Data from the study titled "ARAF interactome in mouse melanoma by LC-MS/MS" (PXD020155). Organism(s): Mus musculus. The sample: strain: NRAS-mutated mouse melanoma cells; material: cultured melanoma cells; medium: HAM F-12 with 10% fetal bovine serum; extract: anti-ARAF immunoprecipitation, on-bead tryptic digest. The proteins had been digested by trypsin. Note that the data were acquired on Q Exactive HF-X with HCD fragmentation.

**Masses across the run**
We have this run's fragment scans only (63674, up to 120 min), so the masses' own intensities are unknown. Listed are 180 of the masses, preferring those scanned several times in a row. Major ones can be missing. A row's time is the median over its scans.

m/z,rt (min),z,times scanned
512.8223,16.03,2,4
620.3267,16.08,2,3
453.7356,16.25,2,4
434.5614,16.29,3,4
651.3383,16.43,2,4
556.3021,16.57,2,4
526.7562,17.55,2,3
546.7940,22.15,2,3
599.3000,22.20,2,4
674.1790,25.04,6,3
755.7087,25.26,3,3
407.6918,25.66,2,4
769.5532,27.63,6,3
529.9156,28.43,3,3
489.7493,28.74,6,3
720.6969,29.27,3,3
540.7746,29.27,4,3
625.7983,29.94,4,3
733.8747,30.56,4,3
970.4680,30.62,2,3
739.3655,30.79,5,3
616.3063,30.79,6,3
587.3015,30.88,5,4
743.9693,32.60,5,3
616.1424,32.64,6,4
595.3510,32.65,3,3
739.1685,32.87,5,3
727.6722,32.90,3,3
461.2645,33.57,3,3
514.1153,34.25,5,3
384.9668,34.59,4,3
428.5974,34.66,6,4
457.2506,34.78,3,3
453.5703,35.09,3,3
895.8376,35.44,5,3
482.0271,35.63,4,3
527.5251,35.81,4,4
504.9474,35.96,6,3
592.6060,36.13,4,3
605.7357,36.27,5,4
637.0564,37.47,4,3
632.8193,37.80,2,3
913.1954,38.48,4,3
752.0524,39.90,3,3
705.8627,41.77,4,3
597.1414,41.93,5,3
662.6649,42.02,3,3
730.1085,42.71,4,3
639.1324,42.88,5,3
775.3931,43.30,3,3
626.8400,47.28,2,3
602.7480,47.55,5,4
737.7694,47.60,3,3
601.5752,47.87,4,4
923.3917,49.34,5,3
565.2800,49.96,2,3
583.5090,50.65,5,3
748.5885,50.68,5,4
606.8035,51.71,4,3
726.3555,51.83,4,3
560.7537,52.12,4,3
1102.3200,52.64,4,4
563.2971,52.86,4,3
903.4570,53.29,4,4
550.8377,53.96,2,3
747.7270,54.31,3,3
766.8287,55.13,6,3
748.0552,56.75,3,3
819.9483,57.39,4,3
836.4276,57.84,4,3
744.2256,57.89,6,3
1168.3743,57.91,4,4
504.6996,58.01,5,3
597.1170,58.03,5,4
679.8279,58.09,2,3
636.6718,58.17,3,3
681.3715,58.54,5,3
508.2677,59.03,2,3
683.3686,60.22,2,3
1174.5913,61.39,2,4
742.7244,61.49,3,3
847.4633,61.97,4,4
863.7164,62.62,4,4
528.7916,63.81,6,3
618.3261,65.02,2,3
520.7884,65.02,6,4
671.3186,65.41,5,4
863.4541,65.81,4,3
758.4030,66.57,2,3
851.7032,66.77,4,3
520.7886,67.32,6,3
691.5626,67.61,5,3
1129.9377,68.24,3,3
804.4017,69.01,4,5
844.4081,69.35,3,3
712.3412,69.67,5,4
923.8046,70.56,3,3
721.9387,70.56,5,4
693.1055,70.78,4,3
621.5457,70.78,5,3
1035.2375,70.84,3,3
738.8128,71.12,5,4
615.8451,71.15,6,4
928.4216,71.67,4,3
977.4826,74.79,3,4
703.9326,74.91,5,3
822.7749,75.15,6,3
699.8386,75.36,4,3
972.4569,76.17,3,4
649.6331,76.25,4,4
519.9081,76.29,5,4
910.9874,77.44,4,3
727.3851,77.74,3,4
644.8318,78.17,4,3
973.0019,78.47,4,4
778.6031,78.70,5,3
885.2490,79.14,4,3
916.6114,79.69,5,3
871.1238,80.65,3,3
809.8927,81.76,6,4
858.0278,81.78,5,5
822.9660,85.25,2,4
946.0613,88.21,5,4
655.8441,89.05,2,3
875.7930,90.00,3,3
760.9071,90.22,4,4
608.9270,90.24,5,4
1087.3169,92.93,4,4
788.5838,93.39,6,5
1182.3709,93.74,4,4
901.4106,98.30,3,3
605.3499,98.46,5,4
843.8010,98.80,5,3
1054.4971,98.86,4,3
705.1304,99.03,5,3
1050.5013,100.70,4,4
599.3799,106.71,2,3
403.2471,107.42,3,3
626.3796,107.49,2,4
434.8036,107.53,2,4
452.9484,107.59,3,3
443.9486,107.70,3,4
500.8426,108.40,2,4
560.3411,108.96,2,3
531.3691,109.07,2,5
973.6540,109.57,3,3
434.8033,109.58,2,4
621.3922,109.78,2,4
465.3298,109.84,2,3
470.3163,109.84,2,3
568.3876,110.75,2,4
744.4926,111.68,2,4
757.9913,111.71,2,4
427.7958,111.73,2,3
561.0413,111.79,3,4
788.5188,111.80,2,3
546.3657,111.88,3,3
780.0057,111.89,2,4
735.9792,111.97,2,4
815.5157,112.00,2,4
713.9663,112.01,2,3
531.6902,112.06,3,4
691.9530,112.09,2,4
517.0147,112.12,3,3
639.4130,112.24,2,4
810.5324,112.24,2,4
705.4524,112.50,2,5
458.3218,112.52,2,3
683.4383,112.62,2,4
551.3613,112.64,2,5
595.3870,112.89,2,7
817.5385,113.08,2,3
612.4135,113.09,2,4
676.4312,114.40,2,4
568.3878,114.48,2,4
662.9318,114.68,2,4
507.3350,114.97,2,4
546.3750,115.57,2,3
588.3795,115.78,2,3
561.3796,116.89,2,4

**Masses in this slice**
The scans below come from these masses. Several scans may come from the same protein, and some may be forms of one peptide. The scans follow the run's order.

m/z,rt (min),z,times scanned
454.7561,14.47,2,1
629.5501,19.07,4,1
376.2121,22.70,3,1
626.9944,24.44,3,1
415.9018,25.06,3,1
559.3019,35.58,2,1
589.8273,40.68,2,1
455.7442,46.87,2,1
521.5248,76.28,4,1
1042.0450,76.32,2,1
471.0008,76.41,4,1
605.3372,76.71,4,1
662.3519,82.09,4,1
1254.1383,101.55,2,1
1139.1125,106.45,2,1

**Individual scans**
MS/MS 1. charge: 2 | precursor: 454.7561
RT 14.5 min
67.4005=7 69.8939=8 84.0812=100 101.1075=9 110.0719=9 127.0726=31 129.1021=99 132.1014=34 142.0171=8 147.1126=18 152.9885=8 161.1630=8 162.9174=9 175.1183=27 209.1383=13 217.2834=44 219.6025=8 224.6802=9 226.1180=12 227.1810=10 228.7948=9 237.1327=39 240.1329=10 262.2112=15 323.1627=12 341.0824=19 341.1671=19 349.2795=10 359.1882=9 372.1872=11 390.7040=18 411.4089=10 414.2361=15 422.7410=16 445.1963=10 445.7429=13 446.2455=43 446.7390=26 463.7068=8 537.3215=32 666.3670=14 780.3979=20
Annotation: {"immonium K-NH3": 84.0812, "a1": 101.1075, "immonium H": 110.0719, "y1": 175.1183, "b2-NH3": 226.1180, "b6-NH3++": 359.1882, "b3": 372.1872, "y6++": 390.7040, "precursor-H2O++": 445.7429, "precursor-NH3++": 446.2455, "y4": 537.3215, "y5": 666.3670, "y6": 780.3979}
Assignment: KNEPKHR, 95%
From: Small ribosomal subunit protein eS24 (Rps24, P62849)

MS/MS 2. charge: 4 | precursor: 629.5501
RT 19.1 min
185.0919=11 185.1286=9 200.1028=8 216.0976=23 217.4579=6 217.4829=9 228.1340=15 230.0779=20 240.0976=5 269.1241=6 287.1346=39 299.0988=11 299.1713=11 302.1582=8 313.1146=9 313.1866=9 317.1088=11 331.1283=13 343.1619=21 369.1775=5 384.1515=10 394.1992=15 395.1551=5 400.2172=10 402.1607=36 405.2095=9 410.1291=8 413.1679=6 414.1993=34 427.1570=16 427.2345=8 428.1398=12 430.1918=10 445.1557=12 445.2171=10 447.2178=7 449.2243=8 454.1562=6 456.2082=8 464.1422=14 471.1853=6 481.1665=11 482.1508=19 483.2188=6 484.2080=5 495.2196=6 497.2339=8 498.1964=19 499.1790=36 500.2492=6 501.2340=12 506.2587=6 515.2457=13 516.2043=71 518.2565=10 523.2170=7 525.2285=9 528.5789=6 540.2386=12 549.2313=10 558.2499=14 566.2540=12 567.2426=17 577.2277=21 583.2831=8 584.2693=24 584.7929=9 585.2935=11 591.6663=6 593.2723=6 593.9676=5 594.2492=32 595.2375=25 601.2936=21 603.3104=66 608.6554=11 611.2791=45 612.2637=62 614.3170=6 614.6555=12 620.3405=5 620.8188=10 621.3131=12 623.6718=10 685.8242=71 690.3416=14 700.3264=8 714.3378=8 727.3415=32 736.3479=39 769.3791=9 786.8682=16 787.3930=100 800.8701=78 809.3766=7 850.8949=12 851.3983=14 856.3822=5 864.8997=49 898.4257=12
Annotation: {"y7++": 302.1582, "int(PTSG)": 343.1619, "y9++": 394.1992, "y5": 405.2095, "b4": 445.2171, "y10-H2O++": 449.2243, "int(TEQP)": 456.2082, "y6": 506.2587, "b11++": 584.7929, "y7-H2O": 585.2935, "y7": 603.3104, "b6-H2O": 621.3131, "b13++": 685.8242, "y8": 690.3416, "b14-H2O++": 727.3415, "b14++": 736.3479, "y9-H2O": 769.3791, "y9": 787.3930, "b15++": 800.8701, "b16-NH3++": 856.3822, "b16++": 864.8997, "y10-NH3": 898.4257}
Assignment: RSSNPPARSQSSDTEQPSPTSGGGK, 90%
From: Eukaryotic translation initiation factor 4B (Eif4b, Q8BGD9)

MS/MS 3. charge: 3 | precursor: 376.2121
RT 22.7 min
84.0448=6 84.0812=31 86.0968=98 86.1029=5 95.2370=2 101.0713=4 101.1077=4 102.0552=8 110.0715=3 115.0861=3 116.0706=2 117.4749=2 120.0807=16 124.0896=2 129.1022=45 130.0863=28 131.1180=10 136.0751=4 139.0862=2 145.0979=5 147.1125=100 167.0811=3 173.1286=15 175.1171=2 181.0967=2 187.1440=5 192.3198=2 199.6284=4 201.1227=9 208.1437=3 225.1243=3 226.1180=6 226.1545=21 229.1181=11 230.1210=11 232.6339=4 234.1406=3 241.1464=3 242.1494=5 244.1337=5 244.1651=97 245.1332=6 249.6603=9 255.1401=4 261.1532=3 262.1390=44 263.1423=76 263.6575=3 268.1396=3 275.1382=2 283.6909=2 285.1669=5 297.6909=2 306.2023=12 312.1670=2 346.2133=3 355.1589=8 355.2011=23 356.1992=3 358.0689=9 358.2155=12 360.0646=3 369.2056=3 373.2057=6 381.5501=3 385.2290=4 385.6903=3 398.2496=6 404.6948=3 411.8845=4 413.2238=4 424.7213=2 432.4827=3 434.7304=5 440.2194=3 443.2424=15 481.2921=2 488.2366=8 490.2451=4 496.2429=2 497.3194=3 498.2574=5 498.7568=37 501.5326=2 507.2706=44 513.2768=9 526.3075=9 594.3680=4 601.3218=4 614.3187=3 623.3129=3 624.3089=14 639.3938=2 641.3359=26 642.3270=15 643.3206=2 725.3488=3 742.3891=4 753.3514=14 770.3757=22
Annotation: {"immonium E-H2O": 84.0448, "immonium K-NH3": 84.0812, "immonium L/I": 86.0968, "immonium Q": 101.0713, "immonium K": 101.1077, "immonium E": 102.0552, "y1-H2O": 129.1022, "y1-NH3": 130.0863, "y1": 147.1125, "b3++": 199.6284, "int(LD-CO)": 201.1227, "b2-NH3": 225.1243, "y2-H2O": 226.1545, "int(LD)": 229.1181, "b2": 242.1494, "y2": 244.1651, "b4++": 263.6575, "int(QR)": 285.1669, "y3-H2O": 355.2011, "y3": 373.2057, "b3": 398.2496, "int(QRQ)": 413.2238, "y7-NH3++": 434.7304, "y7++": 443.2424, "y4": 488.2366, "y8-NH3++": 498.7568, "y8++": 507.2706, "int(RQLD)": 513.2768, "b4": 526.3075, "y5": 601.3218, "b5": 639.3938}
Assignment: LQRQLDEPK, 99%
From: Eukaryotic translation initiation factor 4B (Eif4b, Q8BGD9)

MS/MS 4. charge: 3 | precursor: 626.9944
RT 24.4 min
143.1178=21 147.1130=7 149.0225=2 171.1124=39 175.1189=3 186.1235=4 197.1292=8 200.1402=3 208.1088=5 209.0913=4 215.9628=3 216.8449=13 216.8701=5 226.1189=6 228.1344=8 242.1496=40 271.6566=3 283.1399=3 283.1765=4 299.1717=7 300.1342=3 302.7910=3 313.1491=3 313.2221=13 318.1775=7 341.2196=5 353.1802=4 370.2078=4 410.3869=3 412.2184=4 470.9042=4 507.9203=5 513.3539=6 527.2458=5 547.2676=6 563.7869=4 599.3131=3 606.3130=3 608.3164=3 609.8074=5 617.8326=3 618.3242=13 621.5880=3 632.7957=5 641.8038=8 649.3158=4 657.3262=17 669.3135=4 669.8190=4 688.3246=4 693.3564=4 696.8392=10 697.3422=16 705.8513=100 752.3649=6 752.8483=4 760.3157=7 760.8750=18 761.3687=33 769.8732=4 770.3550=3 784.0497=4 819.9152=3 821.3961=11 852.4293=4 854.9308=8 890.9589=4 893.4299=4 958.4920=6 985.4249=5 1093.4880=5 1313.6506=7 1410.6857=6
Annotation: {"a2": 143.1178, "y1": 147.1130, "b2": 171.1124, "int(VQ-CO)": 200.1402, "int(QP)": 226.1189, "int(VQ)": 228.1344, "b3": 242.1496, "int(AVQ)": 299.1717, "a4": 313.2221, "y3": 318.1775, "b4": 341.2196, "int(AAVQ)": 370.2078, "y12++": 657.3262, "y13-H2O++": 696.8392, "y13-NH3++": 697.3422, "y13++": 705.8513, "y14-H2O++": 760.8750, "y14-NH3++": 761.3687, "y14++": 769.8732, "y16++": 854.9308, "y9": 958.4920, "y12": 1313.6506, "y13": 1410.6857}
Assignment: VAAVQPPEEGPSRKDGNK, 90%
From: Eukaryotic translation initiation factor 4B (Eif4b, Q8BGD9)

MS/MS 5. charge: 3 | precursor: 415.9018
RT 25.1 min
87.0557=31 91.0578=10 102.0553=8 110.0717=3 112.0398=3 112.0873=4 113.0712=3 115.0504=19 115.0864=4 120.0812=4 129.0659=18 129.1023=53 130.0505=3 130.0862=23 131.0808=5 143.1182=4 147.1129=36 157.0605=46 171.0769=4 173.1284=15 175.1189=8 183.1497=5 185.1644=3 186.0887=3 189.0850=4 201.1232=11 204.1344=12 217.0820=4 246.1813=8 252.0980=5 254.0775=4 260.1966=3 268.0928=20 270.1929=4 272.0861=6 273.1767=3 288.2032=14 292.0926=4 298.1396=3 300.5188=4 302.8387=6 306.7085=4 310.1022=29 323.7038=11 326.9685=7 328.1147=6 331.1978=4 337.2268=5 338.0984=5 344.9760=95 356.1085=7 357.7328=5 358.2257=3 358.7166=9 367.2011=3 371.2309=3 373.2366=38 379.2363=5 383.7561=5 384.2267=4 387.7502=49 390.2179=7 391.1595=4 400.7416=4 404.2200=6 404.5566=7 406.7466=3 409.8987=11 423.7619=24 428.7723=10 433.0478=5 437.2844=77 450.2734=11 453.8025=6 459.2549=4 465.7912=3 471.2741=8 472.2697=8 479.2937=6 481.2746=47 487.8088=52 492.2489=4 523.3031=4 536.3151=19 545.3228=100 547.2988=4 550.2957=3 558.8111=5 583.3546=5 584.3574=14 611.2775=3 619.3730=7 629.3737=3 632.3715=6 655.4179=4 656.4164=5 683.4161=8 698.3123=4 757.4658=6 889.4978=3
Annotation: {"immonium N": 87.0557, "immonium R-NH3": 112.0873, "a1": 129.0659, "y1-H2O": 129.1023, "y1-NH3": 130.0862, "y1": 147.1129, "b1": 157.0605, "b2-H2O": 254.0775, "b2": 272.0861, "y5++": 337.2268, "b3-NH3": 356.1085, "y6-NH3++": 379.2363, "y6++": 387.7502, "precursor-H2O+++": 409.8987, "y7-NH3++": 428.7723, "y7++": 437.2844, "y8-NH3++": 479.2937, "y8++": 487.8088, "y9-H2O++": 536.3151, "y9++": 545.3228, "b9++": 550.2957, "y5-NH3": 656.4164, "y6-NH3": 757.4658}
Assignment: (+42.01)-NDTVTIRTRK, 75%; or (+42.01)-NDTVTLRTRK, 25%
From: Small ribosomal subunit protein eS24 (Rps24, P62849)

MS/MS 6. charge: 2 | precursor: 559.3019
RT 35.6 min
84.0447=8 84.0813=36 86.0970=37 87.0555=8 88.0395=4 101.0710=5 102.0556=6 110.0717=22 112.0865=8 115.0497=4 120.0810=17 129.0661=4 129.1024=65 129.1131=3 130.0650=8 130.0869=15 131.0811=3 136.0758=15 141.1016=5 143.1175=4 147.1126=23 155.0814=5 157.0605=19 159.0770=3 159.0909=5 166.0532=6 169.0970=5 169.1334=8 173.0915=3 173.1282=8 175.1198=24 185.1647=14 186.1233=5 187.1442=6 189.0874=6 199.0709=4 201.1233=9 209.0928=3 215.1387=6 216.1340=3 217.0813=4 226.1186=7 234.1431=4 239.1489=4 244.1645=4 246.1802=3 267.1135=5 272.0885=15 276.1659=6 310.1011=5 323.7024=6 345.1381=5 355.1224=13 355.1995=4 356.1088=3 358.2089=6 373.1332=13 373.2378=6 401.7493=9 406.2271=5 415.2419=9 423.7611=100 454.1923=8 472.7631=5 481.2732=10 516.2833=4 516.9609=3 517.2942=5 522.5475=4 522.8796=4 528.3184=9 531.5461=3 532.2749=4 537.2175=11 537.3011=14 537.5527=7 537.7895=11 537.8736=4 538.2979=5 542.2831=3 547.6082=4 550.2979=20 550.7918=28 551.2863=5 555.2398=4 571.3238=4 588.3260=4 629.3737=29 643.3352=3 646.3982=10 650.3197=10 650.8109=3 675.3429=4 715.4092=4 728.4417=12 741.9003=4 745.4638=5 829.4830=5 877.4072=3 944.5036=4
Annotation: {"immonium L/I": 86.0970, "immonium N": 87.0555, "immonium D": 88.0395, "immonium R-NH3": 112.0865, "a1": 129.0661, "immonium R": 129.1131, "b1": 157.0605, "int(TV-CO)": 173.1282, "y1": 175.1198, "int(TI-CO)": 187.1442, "int(DT-CO)": 189.0874, "int(DT-H2O)": 199.0709, "int(TV)": 201.1233, "int(TI)": 215.1387, "int(DT)": 217.0813, "b2": 272.0885, "y2": 276.1659, "y5++": 323.7024, "a3": 345.1381, "b3-H2O": 355.1224, "b3-NH3": 356.1088, "b3": 373.1332, "y6++": 373.2378, "y3-NH3": 415.2419, "y7++": 423.7611, "b4-H2O": 454.1923, "y8-NH3++": 472.7631, "y8++": 481.2732, "y4-NH3": 528.3184, "precursor-H2O++": 550.2979, "precursor-NH3++": 550.7918, "b5-H2O": 555.2398, "y5-NH3": 629.3737, "y5": 646.3982, "y6-NH3": 728.4417, "y6": 745.4638, "y7-NH3": 829.4830}
Assignment: (+42.01)-NDTVTIRTR, 75%; or (+42.01)-NDTVTLRTR, 25%
From: Small ribosomal subunit protein eS24 (Rps24, P62849)

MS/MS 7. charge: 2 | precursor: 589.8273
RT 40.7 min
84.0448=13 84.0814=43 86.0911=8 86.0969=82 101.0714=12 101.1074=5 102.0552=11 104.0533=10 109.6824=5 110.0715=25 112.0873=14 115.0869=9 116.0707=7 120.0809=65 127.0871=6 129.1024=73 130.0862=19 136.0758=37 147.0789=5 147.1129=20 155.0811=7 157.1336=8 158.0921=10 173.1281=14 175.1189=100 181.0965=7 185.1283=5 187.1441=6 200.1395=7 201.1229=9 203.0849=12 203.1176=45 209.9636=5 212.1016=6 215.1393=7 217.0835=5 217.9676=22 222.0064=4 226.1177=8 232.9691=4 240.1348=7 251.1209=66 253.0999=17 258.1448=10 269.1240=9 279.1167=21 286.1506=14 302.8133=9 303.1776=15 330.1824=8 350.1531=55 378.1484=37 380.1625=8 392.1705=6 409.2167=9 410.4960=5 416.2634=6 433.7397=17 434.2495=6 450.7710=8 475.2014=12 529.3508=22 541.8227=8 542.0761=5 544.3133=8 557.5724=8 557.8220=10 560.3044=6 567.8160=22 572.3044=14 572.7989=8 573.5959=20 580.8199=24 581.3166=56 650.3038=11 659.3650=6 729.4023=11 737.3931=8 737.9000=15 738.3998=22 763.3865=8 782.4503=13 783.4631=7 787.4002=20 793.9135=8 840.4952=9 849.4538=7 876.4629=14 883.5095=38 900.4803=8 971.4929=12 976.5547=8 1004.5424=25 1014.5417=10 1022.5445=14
Annotation: {"immonium Q-NH3": 84.0448, "immonium L/I": 86.0969, "immonium Q": 101.0714, "immonium M": 104.0533, "immonium R-NH3": 112.0873, "immonium F": 120.0809, "y1-NH3": 158.0921, "y1": 175.1189, "a2": 251.1209, "b2": 279.1167, "y2-NH3": 286.1506, "y2": 303.1776, "b3": 380.1625, "y3": 416.2634, "y7++": 450.7710, "y4": 529.3508, "precursor-H2O++": 580.8199, "precursor-NH3++": 581.3166, "b5": 650.3038, "b6": 763.3865, "y6-NH3": 782.4503, "b7": 876.4629, "y7-NH3": 883.5095, "b8": 1004.5424, "y8-NH3": 1014.5417}
Assignment: FMTNRLLQR, 99%
From: Small ribosomal subunit protein eS24 (Rps24, P62849)

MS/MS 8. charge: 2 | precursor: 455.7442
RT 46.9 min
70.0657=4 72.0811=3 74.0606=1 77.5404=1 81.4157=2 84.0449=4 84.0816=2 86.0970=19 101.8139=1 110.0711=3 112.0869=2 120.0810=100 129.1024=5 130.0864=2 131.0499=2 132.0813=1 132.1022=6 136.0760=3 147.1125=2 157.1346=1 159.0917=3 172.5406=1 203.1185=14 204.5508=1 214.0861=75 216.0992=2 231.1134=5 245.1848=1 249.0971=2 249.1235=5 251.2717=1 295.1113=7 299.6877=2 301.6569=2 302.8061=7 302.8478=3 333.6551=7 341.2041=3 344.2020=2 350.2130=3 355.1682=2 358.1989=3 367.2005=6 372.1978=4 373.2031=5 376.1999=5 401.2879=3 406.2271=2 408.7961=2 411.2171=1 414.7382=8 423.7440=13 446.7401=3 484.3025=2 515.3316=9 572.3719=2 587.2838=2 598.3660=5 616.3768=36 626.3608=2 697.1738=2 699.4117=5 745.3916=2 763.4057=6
Annotation: {"immonium T": 74.0606, "immonium L/I": 86.0970, "immonium R-NH3": 112.0869, "immonium F": 120.0810, "y1": 132.1022, "int(TN)": 216.0992, "b2-CH4SO": 231.1134, "y2": 245.1848, "b2": 295.1113, "y5-H2O++": 299.6877, "b5++": 333.6551, "int(TNR)": 372.1978, "y6-H2O++": 373.2031, "y3": 401.2879, "precursor-CH4SO++": 423.7440, "precursor-H2O++": 446.7401, "y4": 515.3316, "y5-H2O": 598.3660, "y5": 616.3768, "y6-CH4SO": 699.4117, "y6": 763.4057}
Assignment: FM(+15.99)TNRLL, 99%
From: Small ribosomal subunit protein eS24 (Rps24, P62849)

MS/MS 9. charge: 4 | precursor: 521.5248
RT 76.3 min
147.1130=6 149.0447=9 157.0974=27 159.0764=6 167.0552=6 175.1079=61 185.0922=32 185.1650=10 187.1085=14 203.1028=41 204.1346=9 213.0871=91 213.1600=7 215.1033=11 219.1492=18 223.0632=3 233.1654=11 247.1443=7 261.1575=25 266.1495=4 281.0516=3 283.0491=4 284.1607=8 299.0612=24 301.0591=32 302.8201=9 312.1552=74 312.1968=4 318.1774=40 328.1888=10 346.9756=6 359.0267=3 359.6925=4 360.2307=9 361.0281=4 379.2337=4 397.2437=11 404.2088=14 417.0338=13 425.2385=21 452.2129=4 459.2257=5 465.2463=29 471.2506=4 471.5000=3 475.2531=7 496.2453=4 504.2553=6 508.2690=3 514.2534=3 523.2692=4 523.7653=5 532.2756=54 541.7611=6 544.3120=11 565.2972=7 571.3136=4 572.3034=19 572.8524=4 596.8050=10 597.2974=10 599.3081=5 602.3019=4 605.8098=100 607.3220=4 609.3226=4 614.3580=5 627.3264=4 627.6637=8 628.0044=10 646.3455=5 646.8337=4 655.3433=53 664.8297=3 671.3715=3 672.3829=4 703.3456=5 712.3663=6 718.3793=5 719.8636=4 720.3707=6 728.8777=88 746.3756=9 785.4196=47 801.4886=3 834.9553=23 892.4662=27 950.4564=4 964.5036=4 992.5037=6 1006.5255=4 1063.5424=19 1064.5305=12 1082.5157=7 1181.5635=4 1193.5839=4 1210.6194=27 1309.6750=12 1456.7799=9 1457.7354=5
Annotation: {"y1": 147.1130, "a2": 175.1079, "b2-H2O": 185.0922, "int(VI-CO)": 185.1650, "y2-NH3": 187.1085, "b2": 203.1028, "y2": 204.1346, "int(PD)": 213.0871, "int(VI)": 213.1600, "int(DV)": 215.1033, "int(FV-CO)": 219.1492, "int(FV)": 247.1443, "y3": 261.1575, "int(PDV)": 312.1552, "y4": 318.1774, "int(DVI)": 328.1888, "int(VIF)": 360.2307, "y11+++": 404.2088, "int(PDVI)": 425.2385, "y5": 465.2463, "int(DVIF)": 475.2531, "b5-H2O": 496.2453, "int(FGFR)": 508.2690, "b5": 514.2534, "y10-H2O++": 523.2692, "y10-NH3++": 523.7653, "y10++": 532.2756, "y11-H2O++": 596.8050, "y11-NH3++": 597.2974, "y6": 602.3019, "y11++": 605.8098, "b6-H2O": 609.3226, "y17+++": 627.6637, "y12-NH3++": 646.8337, "y12++": 655.3433, "y7": 703.3456, "y13-NH3++": 720.3707, "y13++": 728.8777, "y14++": 785.4196, "y15++": 834.9553, "y16++": 892.4662, "y9": 1006.5255, "y10": 1063.5424, "y11-NH3": 1193.5839, "y11": 1210.6194, "y12": 1309.6750}
Assignment: TTPDVIFVFGFRTHFGGGK, 99%
From: Small ribosomal subunit protein eS24 (Rps24, P62849)

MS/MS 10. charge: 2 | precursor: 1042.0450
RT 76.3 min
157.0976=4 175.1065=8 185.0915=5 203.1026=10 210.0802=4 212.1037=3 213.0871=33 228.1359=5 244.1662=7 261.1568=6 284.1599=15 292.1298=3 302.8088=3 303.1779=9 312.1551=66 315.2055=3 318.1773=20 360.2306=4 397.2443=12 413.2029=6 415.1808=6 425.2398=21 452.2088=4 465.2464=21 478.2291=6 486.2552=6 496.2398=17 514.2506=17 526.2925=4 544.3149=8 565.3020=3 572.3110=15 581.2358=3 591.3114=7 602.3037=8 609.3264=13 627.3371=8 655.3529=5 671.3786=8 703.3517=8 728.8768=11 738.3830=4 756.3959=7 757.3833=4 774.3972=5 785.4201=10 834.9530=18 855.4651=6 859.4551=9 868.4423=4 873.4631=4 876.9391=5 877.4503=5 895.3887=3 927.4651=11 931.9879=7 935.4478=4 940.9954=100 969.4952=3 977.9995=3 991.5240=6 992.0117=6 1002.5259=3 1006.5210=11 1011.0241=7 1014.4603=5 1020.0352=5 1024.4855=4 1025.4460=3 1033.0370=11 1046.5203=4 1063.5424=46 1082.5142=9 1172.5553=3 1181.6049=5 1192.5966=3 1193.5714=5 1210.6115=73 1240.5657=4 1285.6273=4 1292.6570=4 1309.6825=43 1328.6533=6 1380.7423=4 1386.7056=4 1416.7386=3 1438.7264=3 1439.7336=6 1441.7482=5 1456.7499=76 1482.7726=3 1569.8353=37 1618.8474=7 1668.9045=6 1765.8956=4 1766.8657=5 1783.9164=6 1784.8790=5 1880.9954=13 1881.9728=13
The same neutral mass as scan 9, at another charge and at about the same time. Recurring here: scan 9's y7, y9, y10, y11, y12, y13++, y14++ and y15++.
Annotation: {"a2": 175.1065, "b2-H2O": 185.0915, "b2": 203.1026, "int(PD)": 213.0871, "y3": 261.1568, "int(PDV)": 312.1551, "y4": 318.1773, "int(VIF)": 360.2306, "int(TPDV)": 413.2029, "b4": 415.1808, "int(PDVI)": 425.2398, "y5": 465.2464, "a5": 486.2552, "b5-H2O": 496.2398, "b5": 514.2506, "int(PDVIF)": 572.3110, "y6": 602.3037, "b6-H2O": 609.3264, "b6": 627.3371, "int(PDVIFV)": 671.3786, "y7": 703.3517, "y13++": 728.8768, "b7-H2O": 756.3959, "b7": 774.3972, "y14++": 785.4201, "y15++": 834.9530, "b8-H2O": 855.4651, "y8": 859.4551, "b8": 873.4631, "y17-H2O++": 931.9879, "y17++": 940.9954, "y18++": 991.5240, "b9-H2O": 1002.5259, "y9": 1006.5210, "precursor-H2O++": 1033.0370, "y10-NH3": 1046.5203, "y10": 1063.5424, "y11-H2O": 1192.5966, "y11": 1210.6115, "y12-NH3": 1292.6570, "y12": 1309.6825, "b12": 1380.7423, "y13-H2O": 1438.7264, "y13-NH3": 1439.7336, "y13": 1456.7499, "y14": 1569.8353, "b14": 1618.8474, "y15": 1668.9045, "b15": 1765.8956, "y16": 1783.9164, "y17": 1880.9954}
Assignment: TTPDVIFVFGFRTHFGGGK, 99%
From: Small ribosomal subunit protein eS24 (Rps24, P62849)

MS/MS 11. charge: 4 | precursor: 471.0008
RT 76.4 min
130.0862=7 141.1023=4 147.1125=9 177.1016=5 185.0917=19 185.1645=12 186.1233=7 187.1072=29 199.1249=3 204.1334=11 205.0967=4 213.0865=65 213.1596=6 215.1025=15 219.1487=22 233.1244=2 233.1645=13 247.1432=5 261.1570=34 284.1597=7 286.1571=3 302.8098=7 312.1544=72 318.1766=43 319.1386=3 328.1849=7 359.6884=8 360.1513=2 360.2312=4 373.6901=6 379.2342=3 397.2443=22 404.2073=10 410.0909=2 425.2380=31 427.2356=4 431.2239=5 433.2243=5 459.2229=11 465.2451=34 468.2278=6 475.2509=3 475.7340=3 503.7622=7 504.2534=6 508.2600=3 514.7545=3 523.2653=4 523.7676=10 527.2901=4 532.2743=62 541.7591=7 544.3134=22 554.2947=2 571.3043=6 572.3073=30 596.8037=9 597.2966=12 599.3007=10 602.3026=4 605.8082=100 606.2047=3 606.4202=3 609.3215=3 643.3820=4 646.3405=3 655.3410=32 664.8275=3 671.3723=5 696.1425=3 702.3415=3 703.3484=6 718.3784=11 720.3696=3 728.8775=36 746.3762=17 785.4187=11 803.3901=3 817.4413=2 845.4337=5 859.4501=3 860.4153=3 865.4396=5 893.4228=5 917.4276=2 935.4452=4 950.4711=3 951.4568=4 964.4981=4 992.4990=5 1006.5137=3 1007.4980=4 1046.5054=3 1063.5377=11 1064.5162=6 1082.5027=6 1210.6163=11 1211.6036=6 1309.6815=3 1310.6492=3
Relative to scan 9, the neutral mass is about 202.10 Da lighter. The peaks in common include that scan's y10++, y11, y11++, y11+++, y12, y12++, y13++ and y14++. Shifted by that mass: that scan's b5 to 312.1544 (b3 here).
Annotation: {"y1-NH3": 130.0862, "y1": 147.1125, "int(FG-CO)": 177.1016, "a2": 185.0917, "int(VI-CO)": 185.1645, "y2-H2O": 186.1233, "y2-NH3": 187.1072, "y2": 204.1334, "int(FG)": 205.0967, "b2": 213.0865, "int(VI)": 213.1596, "int(DV)": 215.1025, "int(FV-CO)": 219.1487, "y5++": 233.1244, "int(FV)": 247.1432, "y3": 261.1570, "a3": 284.1597, "b3": 312.1544, "y4": 318.1766, "int(FGGG)": 319.1386, "int(DVI)": 328.1849, "a4": 397.2443, "y11+++": 404.2073, "b4": 425.2380, "y5": 465.2451, "int(DVIF)": 475.2509, "y9++": 503.7622, "y10-H2O++": 523.2653, "y10++": 532.2743, "a5": 544.3134, "b5-H2O": 554.2947, "b5": 572.3073, "y11-H2O++": 596.8037, "y11-NH3++": 597.2966, "y6": 602.3026, "y11++": 605.8082, "a6": 643.3820, "y12-H2O++": 646.3405, "y12++": 655.3410, "b6": 671.3723, "y7": 703.3484, "y13-NH3++": 720.3696, "y13++": 728.8775, "y14++": 785.4187, "y8": 859.4501, "y9": 1006.5137, "y10-NH3": 1046.5054, "y10": 1063.5377, "y11": 1210.6163, "y12": 1309.6815}
Assignment: PDVIFVFGFRTHFGGGK, 99%
From: Small ribosomal subunit protein eS24 (Rps24, P62849)

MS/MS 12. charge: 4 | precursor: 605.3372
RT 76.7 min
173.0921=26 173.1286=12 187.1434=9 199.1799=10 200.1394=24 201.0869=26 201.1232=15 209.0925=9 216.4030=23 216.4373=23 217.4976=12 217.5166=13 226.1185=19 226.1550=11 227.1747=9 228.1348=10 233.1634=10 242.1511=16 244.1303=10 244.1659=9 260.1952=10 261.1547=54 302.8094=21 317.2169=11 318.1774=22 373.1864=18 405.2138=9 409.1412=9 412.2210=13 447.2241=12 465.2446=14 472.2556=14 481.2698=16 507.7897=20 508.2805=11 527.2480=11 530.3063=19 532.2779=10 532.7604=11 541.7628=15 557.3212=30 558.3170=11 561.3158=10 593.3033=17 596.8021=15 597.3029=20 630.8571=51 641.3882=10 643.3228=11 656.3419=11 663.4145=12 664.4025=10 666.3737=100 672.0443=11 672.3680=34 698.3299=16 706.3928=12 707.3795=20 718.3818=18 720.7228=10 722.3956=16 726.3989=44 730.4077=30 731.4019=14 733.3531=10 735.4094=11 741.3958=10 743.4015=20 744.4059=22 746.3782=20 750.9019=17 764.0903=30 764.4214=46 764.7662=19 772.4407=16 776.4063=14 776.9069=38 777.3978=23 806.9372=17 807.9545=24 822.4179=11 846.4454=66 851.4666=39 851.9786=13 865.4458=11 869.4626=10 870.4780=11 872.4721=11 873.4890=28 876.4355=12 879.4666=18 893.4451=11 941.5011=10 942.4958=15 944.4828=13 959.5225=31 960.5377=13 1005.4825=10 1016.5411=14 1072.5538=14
Annotation: {"int(GGI)": 228.1348, "b3": 242.1511, "y2": 260.1952, "y3": 317.2169, "b4": 405.2138, "y11++": 507.7897, "y12++": 557.3212, "b5": 561.3158, "y13++": 630.8571, "y14++": 666.3737, "y20+++": 672.0443, "b14-H2O++": 722.3956, "y21+++": 726.3989, "y15++": 730.4077, "b14++": 731.4019, "y22+++": 764.0903, "y22+++ isotope": 764.4214, "b8": 846.4454, "b9-NH3": 942.4958, "b9": 959.5225}
Assignment: GALYRIGDLQAFVGRDAGGIAGLK, 99%
From: Amino acid transporter heavy chain SLC3A2 (Slc3a2, P10852)

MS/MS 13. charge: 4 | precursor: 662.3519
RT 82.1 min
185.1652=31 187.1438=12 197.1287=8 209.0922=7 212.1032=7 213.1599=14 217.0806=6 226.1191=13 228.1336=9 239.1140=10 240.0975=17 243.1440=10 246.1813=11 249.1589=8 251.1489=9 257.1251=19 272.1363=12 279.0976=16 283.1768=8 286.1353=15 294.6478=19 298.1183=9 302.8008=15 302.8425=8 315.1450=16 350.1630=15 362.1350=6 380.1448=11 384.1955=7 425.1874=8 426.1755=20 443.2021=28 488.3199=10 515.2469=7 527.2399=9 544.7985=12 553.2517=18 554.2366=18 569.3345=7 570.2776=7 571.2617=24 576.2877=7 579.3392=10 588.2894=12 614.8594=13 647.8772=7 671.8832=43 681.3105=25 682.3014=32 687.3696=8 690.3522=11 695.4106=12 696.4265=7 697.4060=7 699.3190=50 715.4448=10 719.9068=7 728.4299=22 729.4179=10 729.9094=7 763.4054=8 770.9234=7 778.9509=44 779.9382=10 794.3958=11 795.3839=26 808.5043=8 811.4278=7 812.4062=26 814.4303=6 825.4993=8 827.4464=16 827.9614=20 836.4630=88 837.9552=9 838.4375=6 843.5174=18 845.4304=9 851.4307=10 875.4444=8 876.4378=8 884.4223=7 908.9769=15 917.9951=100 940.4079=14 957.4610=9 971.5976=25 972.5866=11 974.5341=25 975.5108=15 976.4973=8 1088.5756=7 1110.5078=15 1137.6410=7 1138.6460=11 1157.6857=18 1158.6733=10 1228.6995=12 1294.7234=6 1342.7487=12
Annotation: {"int(DT)": 217.0806, "int(LN)": 228.1336, "b2-H2O": 239.1140, "b2-NH3": 240.0975, "int(NK)": 243.1440, "y2": 246.1813, "b2": 257.1251, "int(YD)": 279.0976, "int(QW)": 315.1450, "int(YDT-H2O)": 362.1350, "int(YDT)": 380.1448, "b3-H2O": 425.1874, "b3-NH3": 426.1755, "b3": 443.2021, "y4": 488.3199, "b4-H2O": 553.2517, "b4-NH3": 554.2366, "b4": 571.2617, "y9++": 579.3392, "y10++": 614.8594, "y11++": 671.8832, "b5-H2O": 681.3105, "b5-NH3": 682.3014, "b5": 699.3190, "y6": 715.4448, "y12-NH3++": 719.9068, "y12++": 728.4299, "y13++": 778.9509, "b6-H2O": 794.3958, "b6-NH3": 795.3839, "b6": 812.4062, "y14-H2O++": 827.4464, "y14-NH3++": 827.9614, "y14++": 836.4630, "y7": 843.5174, "y15-H2O++": 908.9769, "y15++": 917.9951, "b7-H2O": 957.4610, "y8": 971.5976, "y16++": 974.5341, "y9": 1157.6857, "y10": 1228.6995, "y11": 1342.7487}
Assignment: QQWQQLYDTLNAWKQNLNKVK, 99%
From: Eukaryotic translation initiation factor 3 subunit M (Eif3m, Q99JX4)

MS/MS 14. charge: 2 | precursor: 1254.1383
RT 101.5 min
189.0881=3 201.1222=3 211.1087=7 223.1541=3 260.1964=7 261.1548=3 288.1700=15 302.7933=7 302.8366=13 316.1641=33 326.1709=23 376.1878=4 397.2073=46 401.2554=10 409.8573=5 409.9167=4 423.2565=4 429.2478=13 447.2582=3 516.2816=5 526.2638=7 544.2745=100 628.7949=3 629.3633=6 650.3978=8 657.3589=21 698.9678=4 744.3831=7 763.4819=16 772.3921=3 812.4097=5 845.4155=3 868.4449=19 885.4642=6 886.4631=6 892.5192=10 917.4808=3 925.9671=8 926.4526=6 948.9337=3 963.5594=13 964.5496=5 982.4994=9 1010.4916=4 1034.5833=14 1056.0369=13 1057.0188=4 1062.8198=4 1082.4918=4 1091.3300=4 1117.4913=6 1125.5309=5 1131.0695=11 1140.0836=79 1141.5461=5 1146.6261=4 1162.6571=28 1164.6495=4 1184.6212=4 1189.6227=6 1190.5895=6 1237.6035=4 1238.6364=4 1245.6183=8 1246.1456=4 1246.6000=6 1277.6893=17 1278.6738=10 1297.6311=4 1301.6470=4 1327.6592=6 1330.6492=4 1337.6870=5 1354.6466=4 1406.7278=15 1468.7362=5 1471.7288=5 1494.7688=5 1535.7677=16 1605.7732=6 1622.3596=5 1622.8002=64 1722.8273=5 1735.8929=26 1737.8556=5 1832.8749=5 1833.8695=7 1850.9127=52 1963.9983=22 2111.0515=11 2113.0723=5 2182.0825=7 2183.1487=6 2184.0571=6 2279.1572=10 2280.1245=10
Annotation: {"a2": 201.1222, "b2-H2O": 211.1087, "y2": 260.1964, "int(PAF)": 316.1641, "b3": 326.1709, "int(FID)": 376.1878, "b4": 397.2073, "y3": 423.2565, "int(PAFI)": 429.2478, "a5": 516.2816, "b5-H2O": 526.2638, "b5": 544.2745, "a6": 629.3633, "y5": 650.3978, "b6": 657.3589, "y6": 763.4819, "b7": 772.3921, "y15++": 868.4449, "b8": 885.4642, "b8 isotope": 886.4631, "y7": 892.5192, "y16++": 925.9671, "y8": 963.5594, "y17++": 982.4994, "y18++": 1056.0369, "y20-H2O++": 1131.0695, "y20++": 1140.0836, "y10": 1162.6571, "y21++": 1189.6227, "precursor-NH3++": 1245.6183, "y11": 1277.6893, "y12": 1406.7278, "y13": 1535.7677, "y14-NH3": 1605.7732, "y14": 1622.8002, "y15": 1735.8929, "y16-NH3": 1833.8695, "y16": 1850.9127, "y17": 1963.9983, "y18": 2111.0515, "y19": 2182.0825, "y20": 2279.1572}
Assignment: (+42.01)-SVPAFIDISEEDQAAELRAYLK, 99%
From: Eukaryotic translation initiation factor 3 subunit M (Eif3m, Q99JX4)

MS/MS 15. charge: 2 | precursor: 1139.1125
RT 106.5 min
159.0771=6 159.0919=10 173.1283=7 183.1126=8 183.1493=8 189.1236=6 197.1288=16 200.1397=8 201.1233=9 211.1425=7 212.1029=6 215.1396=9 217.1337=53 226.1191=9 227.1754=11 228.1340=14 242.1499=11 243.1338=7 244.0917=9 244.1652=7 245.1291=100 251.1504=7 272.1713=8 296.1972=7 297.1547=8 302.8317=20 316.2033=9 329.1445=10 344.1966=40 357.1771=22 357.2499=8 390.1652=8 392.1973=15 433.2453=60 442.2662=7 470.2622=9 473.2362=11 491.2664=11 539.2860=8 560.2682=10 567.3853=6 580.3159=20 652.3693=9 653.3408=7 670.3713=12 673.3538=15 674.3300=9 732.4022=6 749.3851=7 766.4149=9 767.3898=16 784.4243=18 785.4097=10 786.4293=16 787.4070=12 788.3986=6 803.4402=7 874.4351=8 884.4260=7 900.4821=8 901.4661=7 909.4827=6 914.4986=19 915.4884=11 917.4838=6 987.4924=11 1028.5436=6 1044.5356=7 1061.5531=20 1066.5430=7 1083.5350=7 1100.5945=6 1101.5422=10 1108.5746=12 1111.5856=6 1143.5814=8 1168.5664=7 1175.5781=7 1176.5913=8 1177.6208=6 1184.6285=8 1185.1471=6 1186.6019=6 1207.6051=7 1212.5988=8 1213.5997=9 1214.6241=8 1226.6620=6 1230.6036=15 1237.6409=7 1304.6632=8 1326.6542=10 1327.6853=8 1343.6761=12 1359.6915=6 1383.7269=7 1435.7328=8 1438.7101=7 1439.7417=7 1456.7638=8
Annotation: {"y2": 189.1236, "a2": 215.1396, "b2": 243.1338, "int(PFV)": 344.1966, "b3": 357.1771, "int(PYE)": 390.1652, "int(FPF)": 392.1973, "y4": 433.2453, "a4": 442.2662, "b4": 470.2622, "int(FPFV)": 491.2664, "b5-H2O": 539.2860, "int(PYEGL)": 560.2682, "y5": 580.3159, "b6-H2O": 652.3693, "b6": 670.3713, "int(PYEGLL)": 673.3538, "b7-H2O": 766.4149, "b7-NH3": 767.3898, "b7": 784.4243, "b9": 1044.5356, "b11-H2O": 1212.5988, "b11-H2O isotope": 1213.5997, "b11": 1230.6036, "b12-NH3": 1326.6542, "b12": 1343.6761, "b13-NH3": 1439.7417, "b13": 1456.7638}
Assignment: LENLSLNPYEGLLLQFPFVA, 99%
From: Amino acid transporter heavy chain SLC3A2 (Slc3a2, P10852)

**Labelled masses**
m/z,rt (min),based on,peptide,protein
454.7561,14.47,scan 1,KNEPKHR,Rps24
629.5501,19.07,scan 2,RSSNPPARSQSSDTEQPSPTSGGGK,Eif4b
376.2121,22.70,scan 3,LQRQLDEPK,Eif4b
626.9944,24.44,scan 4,VAAVQPPEEGPSRKDGNK,Eif4b
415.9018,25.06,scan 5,(+42.01)-NDTVTIRTRK (I or L uncertain),Rps24
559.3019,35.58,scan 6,(+42.01)-NDTVTIRTR (I or L uncertain),Rps24
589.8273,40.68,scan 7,FMTNRLLQR,Rps24
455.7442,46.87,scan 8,FM(+15.99)TNRLL,Rps24
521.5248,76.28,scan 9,TTPDVIFVFGFRTHFGGGK,Rps24
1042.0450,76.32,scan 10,TTPDVIFVFGFRTHFGGGK,Rps24
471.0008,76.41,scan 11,PDVIFVFGFRTHFGGGK,Rps24
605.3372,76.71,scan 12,GALYRIGDLQAFVGRDAGGIAGLK,Slc3a2
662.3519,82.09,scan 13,QQWQQLYDTLNAWKQNLNKVK,Eif3m
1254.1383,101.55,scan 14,(+42.01)-SVPAFIDISEEDQAAELRAYLK,Eif3m
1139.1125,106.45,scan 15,LENLSLNPYEGLLLQFPFVA,Slc3a2

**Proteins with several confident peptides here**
- Scans 1, 5, 6, 7, 8, 9, 10 and 11: 7 peptides of Small ribosomal subunit protein eS24 (Rps24, P62849). These scans cover residues 2-20, 50-68 and 84-90 of its 133 residues.
- Scans 2, 3 and 4: 3 peptides of Eukaryotic translation initiation factor 4B (Eif4b, Q8BGD9). These scans cover residues 387-395 and 487-529 of its 611 residues.
- Scans 12 and 15: 2 peptides of Amino acid transporter heavy chain SLC3A2 (Slc3a2, P10852). These scans cover residues 115-138 and 507-526 of its 526 residues.
- Scans 13 and 14: 2 peptides of Eukaryotic translation initiation factor 3 subunit M (Eif3m, Q99JX4). These scans cover residues 2-23 and 345-365 of its 374 residues.